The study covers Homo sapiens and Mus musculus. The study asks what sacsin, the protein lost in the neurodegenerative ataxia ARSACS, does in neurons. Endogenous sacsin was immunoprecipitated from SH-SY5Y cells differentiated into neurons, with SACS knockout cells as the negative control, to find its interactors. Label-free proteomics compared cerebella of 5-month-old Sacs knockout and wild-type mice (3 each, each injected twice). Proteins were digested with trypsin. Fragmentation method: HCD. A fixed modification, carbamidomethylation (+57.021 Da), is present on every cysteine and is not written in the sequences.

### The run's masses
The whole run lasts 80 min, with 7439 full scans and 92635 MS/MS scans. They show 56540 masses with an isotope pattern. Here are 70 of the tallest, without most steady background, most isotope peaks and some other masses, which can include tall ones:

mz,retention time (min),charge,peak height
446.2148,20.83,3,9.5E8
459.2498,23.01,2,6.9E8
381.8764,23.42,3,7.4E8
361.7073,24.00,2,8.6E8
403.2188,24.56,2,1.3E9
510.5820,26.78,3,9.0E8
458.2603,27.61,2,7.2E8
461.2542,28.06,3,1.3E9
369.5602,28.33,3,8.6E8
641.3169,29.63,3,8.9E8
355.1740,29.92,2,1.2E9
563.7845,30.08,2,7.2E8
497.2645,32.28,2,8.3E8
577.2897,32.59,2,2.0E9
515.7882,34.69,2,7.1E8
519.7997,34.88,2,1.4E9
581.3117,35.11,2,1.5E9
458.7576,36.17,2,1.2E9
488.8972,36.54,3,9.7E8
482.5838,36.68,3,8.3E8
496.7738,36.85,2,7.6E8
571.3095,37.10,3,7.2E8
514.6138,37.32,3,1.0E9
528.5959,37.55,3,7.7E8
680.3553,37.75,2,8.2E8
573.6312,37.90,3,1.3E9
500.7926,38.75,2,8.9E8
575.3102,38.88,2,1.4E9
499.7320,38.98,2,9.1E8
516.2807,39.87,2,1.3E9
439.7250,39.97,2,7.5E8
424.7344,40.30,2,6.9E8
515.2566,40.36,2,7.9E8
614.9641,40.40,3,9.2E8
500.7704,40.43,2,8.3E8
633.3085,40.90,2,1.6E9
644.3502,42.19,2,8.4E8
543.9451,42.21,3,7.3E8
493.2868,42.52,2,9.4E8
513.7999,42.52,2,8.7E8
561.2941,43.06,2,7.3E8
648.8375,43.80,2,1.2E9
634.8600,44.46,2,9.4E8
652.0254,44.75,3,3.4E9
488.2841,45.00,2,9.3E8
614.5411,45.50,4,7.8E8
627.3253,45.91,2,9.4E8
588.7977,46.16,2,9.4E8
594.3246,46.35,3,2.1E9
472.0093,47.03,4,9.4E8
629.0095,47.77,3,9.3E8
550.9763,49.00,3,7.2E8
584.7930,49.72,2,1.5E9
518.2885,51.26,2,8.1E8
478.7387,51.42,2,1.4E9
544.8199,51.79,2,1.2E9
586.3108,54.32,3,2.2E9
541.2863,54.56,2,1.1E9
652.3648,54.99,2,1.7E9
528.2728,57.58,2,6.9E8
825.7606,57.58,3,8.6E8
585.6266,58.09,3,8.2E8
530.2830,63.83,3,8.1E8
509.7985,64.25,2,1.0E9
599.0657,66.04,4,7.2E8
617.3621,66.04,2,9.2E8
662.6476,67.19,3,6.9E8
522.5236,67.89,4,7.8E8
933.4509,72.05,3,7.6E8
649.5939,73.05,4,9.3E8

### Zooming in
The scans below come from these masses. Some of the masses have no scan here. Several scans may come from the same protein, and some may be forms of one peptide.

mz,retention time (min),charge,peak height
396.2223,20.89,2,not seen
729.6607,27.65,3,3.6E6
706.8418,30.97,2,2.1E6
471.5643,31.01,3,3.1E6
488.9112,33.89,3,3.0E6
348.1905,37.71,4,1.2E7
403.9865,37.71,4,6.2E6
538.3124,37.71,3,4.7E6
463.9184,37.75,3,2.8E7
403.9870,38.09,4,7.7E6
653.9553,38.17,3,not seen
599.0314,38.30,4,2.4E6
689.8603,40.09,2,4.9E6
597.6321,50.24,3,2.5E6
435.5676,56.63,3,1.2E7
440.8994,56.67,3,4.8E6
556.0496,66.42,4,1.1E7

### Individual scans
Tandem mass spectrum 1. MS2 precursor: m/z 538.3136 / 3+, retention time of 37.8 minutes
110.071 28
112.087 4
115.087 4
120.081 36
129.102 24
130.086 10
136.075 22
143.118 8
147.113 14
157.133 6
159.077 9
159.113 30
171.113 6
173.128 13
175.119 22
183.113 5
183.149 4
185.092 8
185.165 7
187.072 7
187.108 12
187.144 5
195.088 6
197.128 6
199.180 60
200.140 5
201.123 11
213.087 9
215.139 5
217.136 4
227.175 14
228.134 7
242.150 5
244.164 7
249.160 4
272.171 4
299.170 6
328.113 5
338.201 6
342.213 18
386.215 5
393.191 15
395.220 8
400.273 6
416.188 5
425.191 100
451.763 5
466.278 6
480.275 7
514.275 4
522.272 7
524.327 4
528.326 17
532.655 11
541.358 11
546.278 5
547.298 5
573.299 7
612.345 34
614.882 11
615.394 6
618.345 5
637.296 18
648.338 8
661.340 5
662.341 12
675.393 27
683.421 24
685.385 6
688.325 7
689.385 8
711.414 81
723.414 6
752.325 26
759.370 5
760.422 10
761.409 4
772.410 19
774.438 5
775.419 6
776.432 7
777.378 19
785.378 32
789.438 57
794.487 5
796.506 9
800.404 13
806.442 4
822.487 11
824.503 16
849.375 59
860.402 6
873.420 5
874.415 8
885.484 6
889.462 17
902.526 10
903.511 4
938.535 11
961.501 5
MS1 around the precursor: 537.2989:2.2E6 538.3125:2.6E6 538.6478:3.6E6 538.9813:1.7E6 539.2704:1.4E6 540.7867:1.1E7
Annotated peaks:
y1+	147.113
y2+	244.164
y3+	400.273
y4+	528.326
y5+	675.393
y5++	338.201
y6+	789.438
y6++	395.220
y7+	902.526
y7++	451.763
b6+	612.345
b7+	711.414
b8+	824.503
b9+	938.535
b12++	685.385
y1-H2O+	129.102
y1-NH3+	130.086
y6-NH3+	772.410
y7-NH3+	885.484
b4-H2O+	466.278
a2+	187.108
a7+	683.421
a8+	796.506
int. AGV	228.134
int. LAG	242.150
int. NFQR	546.278
Imm-R-NH3	112.087
Imm-F	120.081
Best candidate: VDRLAGVINFQRPK, 0.99

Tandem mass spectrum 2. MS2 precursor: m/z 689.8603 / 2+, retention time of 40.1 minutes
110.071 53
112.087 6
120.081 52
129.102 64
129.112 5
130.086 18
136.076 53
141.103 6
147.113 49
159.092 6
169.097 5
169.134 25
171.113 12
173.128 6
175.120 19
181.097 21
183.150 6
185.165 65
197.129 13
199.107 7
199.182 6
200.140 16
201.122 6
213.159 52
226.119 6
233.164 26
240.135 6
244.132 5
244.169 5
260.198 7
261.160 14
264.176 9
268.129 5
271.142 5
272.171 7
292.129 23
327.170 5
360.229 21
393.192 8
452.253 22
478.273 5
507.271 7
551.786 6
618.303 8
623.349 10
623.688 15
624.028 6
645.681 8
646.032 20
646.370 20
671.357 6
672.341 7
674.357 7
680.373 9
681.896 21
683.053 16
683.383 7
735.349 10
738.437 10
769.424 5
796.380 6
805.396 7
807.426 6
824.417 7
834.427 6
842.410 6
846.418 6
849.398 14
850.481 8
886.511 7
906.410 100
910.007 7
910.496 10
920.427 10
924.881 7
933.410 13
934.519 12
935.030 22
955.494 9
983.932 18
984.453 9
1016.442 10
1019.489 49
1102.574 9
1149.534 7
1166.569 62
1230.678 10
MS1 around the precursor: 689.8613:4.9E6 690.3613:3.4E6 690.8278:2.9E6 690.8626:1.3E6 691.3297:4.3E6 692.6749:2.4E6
Annotated peaks:
y1+	147.113
y6+	735.349
y7+	849.398
y8+	906.410
y9+	1019.489
y10+	1166.569
b2+	213.159
b3+	360.229
y1-H2O+	129.102
y1-NH3+	130.086
y10-NH3+	1149.534
a2+	185.165
Imm-F	120.081
Best candidate: VIFLGNNNQTMK, 0.99

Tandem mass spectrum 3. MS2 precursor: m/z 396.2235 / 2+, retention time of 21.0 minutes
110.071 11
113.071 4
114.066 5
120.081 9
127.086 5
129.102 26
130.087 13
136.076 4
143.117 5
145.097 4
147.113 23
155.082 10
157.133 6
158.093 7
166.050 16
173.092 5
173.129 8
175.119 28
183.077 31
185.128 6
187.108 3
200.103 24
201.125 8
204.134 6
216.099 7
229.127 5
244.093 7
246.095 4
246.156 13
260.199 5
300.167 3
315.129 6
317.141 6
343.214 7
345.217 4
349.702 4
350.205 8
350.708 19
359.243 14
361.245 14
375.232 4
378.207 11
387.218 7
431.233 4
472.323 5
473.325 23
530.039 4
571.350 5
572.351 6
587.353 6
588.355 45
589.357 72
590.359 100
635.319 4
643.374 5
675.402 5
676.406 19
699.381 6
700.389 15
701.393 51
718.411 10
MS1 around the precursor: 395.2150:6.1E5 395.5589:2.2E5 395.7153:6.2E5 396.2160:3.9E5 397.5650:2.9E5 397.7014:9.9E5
Annotated peaks: no ion series assigned
Best candidate: no peptide assigned

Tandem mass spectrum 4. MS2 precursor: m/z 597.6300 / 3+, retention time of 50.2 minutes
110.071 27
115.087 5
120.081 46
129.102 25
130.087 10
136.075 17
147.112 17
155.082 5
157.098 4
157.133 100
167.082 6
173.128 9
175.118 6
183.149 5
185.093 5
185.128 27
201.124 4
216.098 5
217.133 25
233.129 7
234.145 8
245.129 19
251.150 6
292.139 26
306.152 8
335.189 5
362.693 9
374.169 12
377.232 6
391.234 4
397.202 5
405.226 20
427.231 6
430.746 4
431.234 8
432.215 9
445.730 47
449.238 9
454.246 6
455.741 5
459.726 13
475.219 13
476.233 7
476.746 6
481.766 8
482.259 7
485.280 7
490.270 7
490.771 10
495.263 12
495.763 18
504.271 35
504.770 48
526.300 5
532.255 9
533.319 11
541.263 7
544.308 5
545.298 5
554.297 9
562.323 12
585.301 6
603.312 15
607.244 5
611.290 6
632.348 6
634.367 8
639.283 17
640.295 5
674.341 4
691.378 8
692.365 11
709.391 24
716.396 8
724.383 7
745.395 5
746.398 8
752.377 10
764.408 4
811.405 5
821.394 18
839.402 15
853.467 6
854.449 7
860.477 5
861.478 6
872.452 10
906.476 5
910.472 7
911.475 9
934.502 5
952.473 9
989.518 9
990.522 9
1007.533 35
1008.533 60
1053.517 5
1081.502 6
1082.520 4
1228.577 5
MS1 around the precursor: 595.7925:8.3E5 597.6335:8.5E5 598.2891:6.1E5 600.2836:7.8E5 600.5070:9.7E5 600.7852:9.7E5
Annotated peaks: no ion series assigned
Best candidate: no peptide assigned

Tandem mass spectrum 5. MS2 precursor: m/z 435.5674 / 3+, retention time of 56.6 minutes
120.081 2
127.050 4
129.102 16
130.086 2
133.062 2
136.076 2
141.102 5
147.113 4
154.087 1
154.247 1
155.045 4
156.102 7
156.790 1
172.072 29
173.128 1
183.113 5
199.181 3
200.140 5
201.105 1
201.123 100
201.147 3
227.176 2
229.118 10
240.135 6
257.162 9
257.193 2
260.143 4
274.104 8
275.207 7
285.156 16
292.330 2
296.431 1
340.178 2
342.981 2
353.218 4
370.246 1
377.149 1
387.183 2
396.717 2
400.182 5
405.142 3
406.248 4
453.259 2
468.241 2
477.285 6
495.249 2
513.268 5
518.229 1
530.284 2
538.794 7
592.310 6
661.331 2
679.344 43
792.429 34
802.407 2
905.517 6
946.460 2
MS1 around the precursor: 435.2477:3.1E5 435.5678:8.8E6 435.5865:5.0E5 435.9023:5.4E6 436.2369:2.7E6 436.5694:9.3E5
Annotated peaks:
y1+	147.113
y2+	275.207
y3+	406.248
y4+	477.285
y5+	592.310
y6+	679.344
y6++	340.178
y7+	792.429
y7++	396.717
y8+	905.517
y8++	453.259
y10++	538.794
b2+	229.118
b4+	400.182
b5+	513.268
y1-H2O+	129.102
y1-NH3+	130.086
y6-H2O+	661.331
y10-NH3++	530.284
b5-H2O+	495.249
a2+	201.123
int. GN	172.072
int. II-CO	199.181
int. II	227.176
int. MK	260.143
int. SDA	274.104
int. IGN	285.156
int. SDAM	405.142
Best candidate: DIGNIISDAMKK, 0.99

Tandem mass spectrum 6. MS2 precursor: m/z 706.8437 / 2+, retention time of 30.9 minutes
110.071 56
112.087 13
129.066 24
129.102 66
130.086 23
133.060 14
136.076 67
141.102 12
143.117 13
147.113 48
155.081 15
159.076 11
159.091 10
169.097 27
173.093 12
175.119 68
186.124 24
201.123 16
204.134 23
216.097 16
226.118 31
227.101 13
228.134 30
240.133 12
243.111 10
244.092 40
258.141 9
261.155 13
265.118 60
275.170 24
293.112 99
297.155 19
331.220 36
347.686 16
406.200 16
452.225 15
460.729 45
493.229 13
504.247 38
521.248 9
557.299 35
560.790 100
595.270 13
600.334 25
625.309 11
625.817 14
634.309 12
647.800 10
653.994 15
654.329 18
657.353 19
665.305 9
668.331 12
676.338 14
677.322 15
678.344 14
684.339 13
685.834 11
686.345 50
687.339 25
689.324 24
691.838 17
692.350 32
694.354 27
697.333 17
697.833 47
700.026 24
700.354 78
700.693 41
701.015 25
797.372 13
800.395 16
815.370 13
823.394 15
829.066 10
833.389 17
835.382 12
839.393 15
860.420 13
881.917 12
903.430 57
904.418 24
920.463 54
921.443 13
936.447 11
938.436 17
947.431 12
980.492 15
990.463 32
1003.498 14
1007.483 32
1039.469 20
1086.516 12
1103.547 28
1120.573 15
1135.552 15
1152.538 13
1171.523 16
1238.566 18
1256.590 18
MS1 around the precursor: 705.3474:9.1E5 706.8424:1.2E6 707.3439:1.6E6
Annotated peaks:
y1+	175.119
y2+	331.220
y5+	694.354
y5++	347.686
y6+	823.394
y7+	920.463
y7++	460.729
y8+	1007.483
y8++	504.247
y9+	1120.573
y9++	560.790
y10++	625.309
b2+	293.112
b3+	406.200
b4+	493.229
b10+	1238.566
y7-NH3+	903.430
y7-NH3++	452.225
y8-NH3+	990.463
y9-NH3+	1103.547
a2+	265.118
precursor-H2O++	697.833
Imm-R-NH3	112.087
Imm-Y	136.076
Best candidate: YEISPEAYERR, 0.99

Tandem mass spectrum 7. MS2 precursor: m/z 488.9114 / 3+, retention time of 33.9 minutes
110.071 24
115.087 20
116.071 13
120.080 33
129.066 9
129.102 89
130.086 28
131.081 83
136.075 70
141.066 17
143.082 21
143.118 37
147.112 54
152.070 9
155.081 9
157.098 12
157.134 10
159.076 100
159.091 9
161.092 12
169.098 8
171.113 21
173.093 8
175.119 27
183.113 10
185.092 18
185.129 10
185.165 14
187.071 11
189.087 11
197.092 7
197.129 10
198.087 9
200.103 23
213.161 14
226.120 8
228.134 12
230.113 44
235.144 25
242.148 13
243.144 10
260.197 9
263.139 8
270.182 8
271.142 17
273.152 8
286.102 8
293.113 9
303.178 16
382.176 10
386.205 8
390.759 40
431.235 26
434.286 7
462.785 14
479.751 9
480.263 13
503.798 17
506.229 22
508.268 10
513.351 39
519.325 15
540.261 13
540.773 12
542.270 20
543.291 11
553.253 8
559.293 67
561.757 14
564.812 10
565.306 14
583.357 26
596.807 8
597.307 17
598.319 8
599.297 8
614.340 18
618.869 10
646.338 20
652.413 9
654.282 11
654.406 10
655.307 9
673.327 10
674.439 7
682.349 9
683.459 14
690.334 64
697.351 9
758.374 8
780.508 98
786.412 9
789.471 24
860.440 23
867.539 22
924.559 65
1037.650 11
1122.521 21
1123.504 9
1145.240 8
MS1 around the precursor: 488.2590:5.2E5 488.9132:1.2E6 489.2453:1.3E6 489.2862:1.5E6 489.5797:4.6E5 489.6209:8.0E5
Annotated peaks:
y1+	175.119
y2+	303.178
y3+	431.235
y4+	559.293
y5+	690.334
y7+	860.440
y8++	480.263
b2+	263.139
b4+	506.229
y4-NH3+	542.270
b7-NH3+	758.374
a2+	235.144
Imm-Y	136.075
Best candidate: VYENVGLMQQQR, 0.99

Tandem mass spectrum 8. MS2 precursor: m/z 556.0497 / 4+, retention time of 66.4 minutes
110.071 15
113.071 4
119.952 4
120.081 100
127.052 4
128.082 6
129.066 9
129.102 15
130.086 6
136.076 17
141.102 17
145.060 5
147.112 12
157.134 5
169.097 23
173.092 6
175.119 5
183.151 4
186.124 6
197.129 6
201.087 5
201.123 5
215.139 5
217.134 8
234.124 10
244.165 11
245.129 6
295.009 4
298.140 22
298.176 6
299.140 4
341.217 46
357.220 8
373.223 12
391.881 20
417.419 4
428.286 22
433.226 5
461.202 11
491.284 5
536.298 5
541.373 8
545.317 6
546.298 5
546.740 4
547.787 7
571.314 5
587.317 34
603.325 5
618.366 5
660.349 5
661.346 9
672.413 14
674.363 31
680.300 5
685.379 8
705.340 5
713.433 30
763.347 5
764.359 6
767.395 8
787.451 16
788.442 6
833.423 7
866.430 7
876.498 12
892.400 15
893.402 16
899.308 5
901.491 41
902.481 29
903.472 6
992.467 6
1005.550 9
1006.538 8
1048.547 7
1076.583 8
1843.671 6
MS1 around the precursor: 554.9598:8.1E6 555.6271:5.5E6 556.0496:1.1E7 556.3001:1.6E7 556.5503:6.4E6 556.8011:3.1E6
Annotated peaks:
y1+	147.112
y2+	244.165
y3+	341.217
y6+	713.433
y6++	357.220
y7+	876.498
y9+	1076.583
y10++	587.317
y10+++	391.881
b2+	129.066
b5+	545.317
b6+	674.363
b7+	787.451
b8+	901.491
b9+	1048.547
y1-H2O+	129.102
y1-NH3+	130.086
int. PA-CO	141.102
int. PA	169.097
int. AE-CO	173.092
int. AE	201.087
int. FP-CO	217.134
int. FP	245.129
int. PAE	298.140
int. PFK	373.223
int. PAEY	461.202
Imm-F	120.081
Imm-Y	136.076
Best candidate: GAFRIEINFPAEYPFKPPK, 0.99

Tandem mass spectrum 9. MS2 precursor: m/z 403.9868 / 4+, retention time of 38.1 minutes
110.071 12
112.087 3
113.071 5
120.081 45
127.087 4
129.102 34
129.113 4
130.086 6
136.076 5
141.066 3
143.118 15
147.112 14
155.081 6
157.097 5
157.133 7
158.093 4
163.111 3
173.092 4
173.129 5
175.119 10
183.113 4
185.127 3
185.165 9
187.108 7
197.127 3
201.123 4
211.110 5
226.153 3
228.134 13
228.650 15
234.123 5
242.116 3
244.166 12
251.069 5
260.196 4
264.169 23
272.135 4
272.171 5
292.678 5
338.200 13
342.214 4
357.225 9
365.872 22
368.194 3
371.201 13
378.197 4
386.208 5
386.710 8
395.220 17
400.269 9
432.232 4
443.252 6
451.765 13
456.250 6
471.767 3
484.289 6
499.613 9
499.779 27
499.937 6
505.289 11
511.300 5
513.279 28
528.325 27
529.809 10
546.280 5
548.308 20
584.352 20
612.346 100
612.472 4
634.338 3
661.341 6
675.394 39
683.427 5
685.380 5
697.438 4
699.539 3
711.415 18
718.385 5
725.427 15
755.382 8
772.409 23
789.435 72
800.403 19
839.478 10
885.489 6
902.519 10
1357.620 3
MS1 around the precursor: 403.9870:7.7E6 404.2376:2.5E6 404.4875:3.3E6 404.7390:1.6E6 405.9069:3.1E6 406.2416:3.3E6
Same neutral mass as scan 1, at another charge and at about the same time. The peaks in common include scan 1's y3+, y4+, y5+, y5++, y6+, y6++, y7+ and y7++.
Annotated peaks:
y1+	147.112
y2+	244.166
y3+	400.269
y4+	528.325
y5+	675.394
y5++	338.200
y6+	789.435
y6++	395.220
y7+	902.519
y7++	451.765
y9++	529.809
y13+++	505.289
b3+	371.201
b4+	484.289
b6+	612.346
b7+	711.415
b12++	685.380
y1-H2O+	129.102
y1-NH3+	130.086
y2-H2O+	226.153
y4-NH3+	511.300
y6-NH3+	772.409
y6-NH3++	386.710
y7-NH3+	885.489
y7-NH3++	443.252
a2+	187.108
a6+	584.352
int. GV	157.097
int. LA-CO	157.133
int. LA	185.127
int. IN	228.134
int. DR	272.135
int. FQR	432.232
int. NFQR	546.280
Imm-R-NH3	112.087
Imm-F	120.081
Imm-R	129.113
Best candidate: VDRLAGVINFQRPK, 0.99

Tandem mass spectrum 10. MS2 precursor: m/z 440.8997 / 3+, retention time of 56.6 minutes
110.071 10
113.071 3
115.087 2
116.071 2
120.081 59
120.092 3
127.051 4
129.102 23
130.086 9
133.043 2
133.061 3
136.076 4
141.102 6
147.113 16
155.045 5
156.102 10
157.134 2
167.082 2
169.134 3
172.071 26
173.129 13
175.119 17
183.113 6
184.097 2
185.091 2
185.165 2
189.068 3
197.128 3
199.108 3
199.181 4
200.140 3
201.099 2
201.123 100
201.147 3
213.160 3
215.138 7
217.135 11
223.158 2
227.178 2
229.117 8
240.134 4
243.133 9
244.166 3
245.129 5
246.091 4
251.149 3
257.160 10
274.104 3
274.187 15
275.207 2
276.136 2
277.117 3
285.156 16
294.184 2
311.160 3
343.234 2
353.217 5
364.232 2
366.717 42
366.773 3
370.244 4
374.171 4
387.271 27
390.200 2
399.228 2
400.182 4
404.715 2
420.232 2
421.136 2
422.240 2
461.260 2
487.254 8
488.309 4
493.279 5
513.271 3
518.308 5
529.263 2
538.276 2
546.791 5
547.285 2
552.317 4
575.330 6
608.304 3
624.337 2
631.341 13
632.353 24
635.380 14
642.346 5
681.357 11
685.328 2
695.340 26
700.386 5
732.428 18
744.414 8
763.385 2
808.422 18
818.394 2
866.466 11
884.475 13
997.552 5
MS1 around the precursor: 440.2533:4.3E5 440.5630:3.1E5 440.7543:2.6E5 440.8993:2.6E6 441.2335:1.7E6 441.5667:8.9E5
Compared with scan 5, this peptide measures about 16.00 Da heavier. The peaks in common include that scan's b2+, b4+, b5+, y1+ and y2+. Moved by the same mass: that scan's y3+ to 422.240, y4+ to 493.279, y5+ to 608.304, y6+ to 695.340, y7+ to 808.422.
Annotated peaks:
y1+	147.113
y2+	275.207
y3+	422.240
y4+	493.279
y5+	608.304
y6+	695.340
y7+	808.422
y7++	404.715
y8++	461.260
y10++	546.791
b2+	229.117
b4+	400.182
b5+	513.271
y1-H2O+	129.102
y1-NH3+	130.086
y6-CH4SO+	631.341
y10-NH3++	538.276
a2+	201.123
int. SDA	274.104
int. IGN	285.156
int. SDAM[+15.9949]	421.136
Best candidate: DIGNIISDAM[+15.9949]KK, 0.99

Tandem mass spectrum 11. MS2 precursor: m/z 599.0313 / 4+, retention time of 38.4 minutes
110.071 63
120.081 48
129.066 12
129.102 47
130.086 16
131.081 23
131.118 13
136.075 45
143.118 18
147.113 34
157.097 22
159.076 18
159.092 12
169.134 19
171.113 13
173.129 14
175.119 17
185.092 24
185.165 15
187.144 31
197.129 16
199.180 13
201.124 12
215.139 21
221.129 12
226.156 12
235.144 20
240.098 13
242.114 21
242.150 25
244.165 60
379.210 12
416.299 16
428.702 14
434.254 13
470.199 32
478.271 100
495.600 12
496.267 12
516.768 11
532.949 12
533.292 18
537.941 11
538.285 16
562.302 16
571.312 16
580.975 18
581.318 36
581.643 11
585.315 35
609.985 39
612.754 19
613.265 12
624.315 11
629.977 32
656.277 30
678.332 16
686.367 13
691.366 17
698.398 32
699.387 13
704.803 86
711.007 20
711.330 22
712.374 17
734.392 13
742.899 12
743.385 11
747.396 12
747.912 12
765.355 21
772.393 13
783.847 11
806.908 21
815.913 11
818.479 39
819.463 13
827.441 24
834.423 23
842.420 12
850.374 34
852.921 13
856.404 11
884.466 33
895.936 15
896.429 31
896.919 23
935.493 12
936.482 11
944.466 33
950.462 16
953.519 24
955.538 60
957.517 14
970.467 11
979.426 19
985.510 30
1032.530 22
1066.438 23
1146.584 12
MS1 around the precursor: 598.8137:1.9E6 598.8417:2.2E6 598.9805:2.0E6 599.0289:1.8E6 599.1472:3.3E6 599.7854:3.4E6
Annotated peaks:
y1+	147.113
y3+	434.254
y5+	678.332
y7+	850.374
y8+	979.426
y9+	1066.438
y11++	612.754
y12++	656.277
y13++	704.803
y13+++	470.199
y15++	783.847
b4+	585.315
b5+	698.398
b6+	827.441
b7+	884.466
b8+	985.510
y1-H2O+	129.102
y1-NH3+	130.086
a8+	957.517
Imm-W	159.092
Best candidate: ERWLLEGTPSSASEGDEDMRK, 0.99

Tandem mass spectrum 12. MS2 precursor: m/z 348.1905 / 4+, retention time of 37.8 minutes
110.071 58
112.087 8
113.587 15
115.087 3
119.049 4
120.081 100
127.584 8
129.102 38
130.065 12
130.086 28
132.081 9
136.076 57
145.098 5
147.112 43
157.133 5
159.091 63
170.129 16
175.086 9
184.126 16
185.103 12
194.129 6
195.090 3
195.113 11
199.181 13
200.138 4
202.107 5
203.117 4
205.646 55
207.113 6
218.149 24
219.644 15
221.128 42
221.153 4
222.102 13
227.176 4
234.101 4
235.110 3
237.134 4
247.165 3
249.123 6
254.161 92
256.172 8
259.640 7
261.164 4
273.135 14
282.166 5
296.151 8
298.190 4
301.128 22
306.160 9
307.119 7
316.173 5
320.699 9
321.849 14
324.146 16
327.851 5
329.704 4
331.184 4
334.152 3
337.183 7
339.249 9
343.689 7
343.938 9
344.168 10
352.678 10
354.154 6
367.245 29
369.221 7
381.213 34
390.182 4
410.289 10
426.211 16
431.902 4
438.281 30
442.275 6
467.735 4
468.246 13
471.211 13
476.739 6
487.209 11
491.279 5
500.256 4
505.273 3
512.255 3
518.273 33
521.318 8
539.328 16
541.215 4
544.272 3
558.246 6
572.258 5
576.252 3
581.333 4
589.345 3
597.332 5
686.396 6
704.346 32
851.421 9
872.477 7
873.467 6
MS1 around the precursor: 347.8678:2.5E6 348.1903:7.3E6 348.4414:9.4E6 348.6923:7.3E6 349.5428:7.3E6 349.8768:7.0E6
Annotated peaks:
y1+	147.112
y2+	218.149
y3+	381.213
y4+	518.273
y4++	259.640
y5+	704.346
y5++	352.678
y6+	851.421
y6++	426.211
y7++	476.739
y8++	512.255
b2+	254.161
b2++	127.584
b3+	367.245
b3++	184.126
b4+	438.281
b4++	219.644
b5+	539.328
b6+	686.396
b7+	872.477
b8++	505.273
b8+++	337.183
y1-H2O+	129.102
y1-NH3+	130.086
y2-H2O+	200.138
y5-NH3++	344.168
y7-H2O++	467.735
b2-NH3+	237.134
b5-H2O+	521.318
b5-H2O++	261.164
a3+	339.249
a4+	410.289
precursor-H2O++++	343.689
precursor-NH3++++	343.938
int. TF-CO	221.128
int. TF	249.123
int. HY-CO	273.135
int. WH-CO	296.151
int. HY	301.128
int. FW-CO	306.160
int. WH	324.146
int. FW	334.152
int. RLAT	442.275
int. FWH	471.211
int. WHY	487.209
int. WHYA	558.246
int. TFWH	572.258
Imm-H	110.071
Imm-R-NH3	112.087
Imm-F	120.081
Imm-Y	136.076
Imm-W	159.091
Best candidate: PRLATFWHYAK, 0.99

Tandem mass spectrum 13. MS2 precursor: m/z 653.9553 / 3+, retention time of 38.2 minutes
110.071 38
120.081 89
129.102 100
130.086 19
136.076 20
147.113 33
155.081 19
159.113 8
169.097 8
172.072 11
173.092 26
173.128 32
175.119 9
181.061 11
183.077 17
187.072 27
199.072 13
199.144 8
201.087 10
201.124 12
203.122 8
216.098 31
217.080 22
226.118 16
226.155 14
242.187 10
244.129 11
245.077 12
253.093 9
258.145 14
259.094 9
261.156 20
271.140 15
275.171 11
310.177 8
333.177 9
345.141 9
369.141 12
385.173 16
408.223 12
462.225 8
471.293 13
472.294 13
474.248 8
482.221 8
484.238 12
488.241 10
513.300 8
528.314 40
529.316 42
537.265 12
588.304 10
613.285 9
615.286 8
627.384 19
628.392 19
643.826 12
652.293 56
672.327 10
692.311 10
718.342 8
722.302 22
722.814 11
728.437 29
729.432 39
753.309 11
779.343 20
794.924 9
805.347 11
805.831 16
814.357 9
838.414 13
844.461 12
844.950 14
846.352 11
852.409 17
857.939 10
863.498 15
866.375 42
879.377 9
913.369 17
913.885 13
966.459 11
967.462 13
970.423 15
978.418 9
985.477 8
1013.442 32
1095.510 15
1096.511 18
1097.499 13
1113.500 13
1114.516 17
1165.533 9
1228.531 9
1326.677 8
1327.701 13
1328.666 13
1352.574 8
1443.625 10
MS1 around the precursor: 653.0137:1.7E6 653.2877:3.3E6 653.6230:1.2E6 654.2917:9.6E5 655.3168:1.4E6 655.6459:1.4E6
Annotated peaks:
y1+	147.113
y3+	333.177
y6+	692.311
y7+	779.343
y8+	866.375
y9+	1013.442
b9+	846.352
y1-H2O+	129.102
y1-NH3+	130.086
y2-H2O+	258.145
Imm-F	120.081
Best candidate: GSSETPATDVFSSTEEGEK selected as M+2, 0.90

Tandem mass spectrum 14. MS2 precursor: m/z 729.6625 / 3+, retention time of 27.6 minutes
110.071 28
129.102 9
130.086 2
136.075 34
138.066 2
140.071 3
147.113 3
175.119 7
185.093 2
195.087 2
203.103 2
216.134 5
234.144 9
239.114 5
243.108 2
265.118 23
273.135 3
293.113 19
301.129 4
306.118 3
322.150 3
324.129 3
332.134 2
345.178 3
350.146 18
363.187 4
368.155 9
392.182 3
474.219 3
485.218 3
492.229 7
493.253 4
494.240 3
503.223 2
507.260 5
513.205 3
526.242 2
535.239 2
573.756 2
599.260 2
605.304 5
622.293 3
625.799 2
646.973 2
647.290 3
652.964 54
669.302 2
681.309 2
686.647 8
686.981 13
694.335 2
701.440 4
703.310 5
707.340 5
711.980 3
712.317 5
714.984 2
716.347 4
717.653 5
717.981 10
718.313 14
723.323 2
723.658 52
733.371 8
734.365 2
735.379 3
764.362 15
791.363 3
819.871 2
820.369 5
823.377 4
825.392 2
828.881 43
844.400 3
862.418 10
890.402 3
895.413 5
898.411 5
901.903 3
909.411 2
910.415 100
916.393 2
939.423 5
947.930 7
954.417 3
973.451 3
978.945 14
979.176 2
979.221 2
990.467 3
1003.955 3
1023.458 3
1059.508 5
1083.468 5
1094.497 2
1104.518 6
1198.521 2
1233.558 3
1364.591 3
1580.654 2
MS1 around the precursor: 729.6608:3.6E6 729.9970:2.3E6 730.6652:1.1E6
Annotated peaks:
y1+	147.113
y2+	234.144
y3+	363.187
y4+	492.229
y5+	605.304
y6+	733.371
y7+	862.418
y8+	990.467
y9+	1104.518
y10+	1233.558
y11+	1364.591
y13+	1580.654
y15++	898.411
y16++	947.930
b2+	293.113
b3+	392.182
b6+	694.335
b7+	823.377
b8+	954.417
b9+	1083.468
b10++	599.260
y1-H2O+	129.102
y1-NH3+	130.086
y2-H2O+	216.134
y3-H2O+	345.178
y4-H2O+	474.219
y6-NH3+	716.347
y7-H2O+	844.400
y8-NH3+	973.451
y16-NH3++	939.423
y17-NH3++	1003.955
a2+	265.118
precursor-H2O+++	723.658
Imm-Y	136.075
Best candidate: YEVSKSEMENQEQIEESK, 0.99
Probable second peptide in the scan: ETHYENYRAQCIQSMTR/3 at m/z 729.66, with y1+ 175.119, b3+ 368.155, y4+ 494.240, y5+ 622.293, y6+ 735.379, y7+ 895.413

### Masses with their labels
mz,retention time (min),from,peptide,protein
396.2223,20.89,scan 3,no label,-
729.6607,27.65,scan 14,YEVSKSEMENQEQIEESK,Tmx3
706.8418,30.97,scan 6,YEISPEAYERR,Tbcb
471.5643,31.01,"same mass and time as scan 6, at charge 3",YEISPEAYERR,Tbcb
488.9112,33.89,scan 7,VYENVGLMQQQR,Ptpn11
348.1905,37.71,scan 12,PRLATFWHYAK,Atp5mg
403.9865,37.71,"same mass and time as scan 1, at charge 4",VDRLAGVINFQRPK,Psmd12
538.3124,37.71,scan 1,VDRLAGVINFQRPK,Psmd12
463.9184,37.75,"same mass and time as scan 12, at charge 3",PRLATFWHYAK,Atp5mg
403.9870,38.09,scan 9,VDRLAGVINFQRPK,Psmd12
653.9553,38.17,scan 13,GSSETPATDVFSSTEEGEK selected as M+2,Psmd12
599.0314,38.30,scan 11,ERWLLEGTPSSASEGDEDMRK,Palm
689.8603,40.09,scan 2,VIFLGNNNQTMK,Dock4
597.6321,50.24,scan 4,no label,-
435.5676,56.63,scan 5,DIGNIISDAMKK,Hspd1
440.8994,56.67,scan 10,DIGNIISDAM[+15.9949]KK,Hspd1
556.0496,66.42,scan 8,GAFRIEINFPAEYPFKPPK,Ube2l3

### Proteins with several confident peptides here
- Scans 1, 9 and 13: 2 peptides of 26S proteasome non-ATPase regulatory subunit 12 (Psmd12, Q9D8W5). These scans cover residues 331-349 and 406-419 of its 456 residues.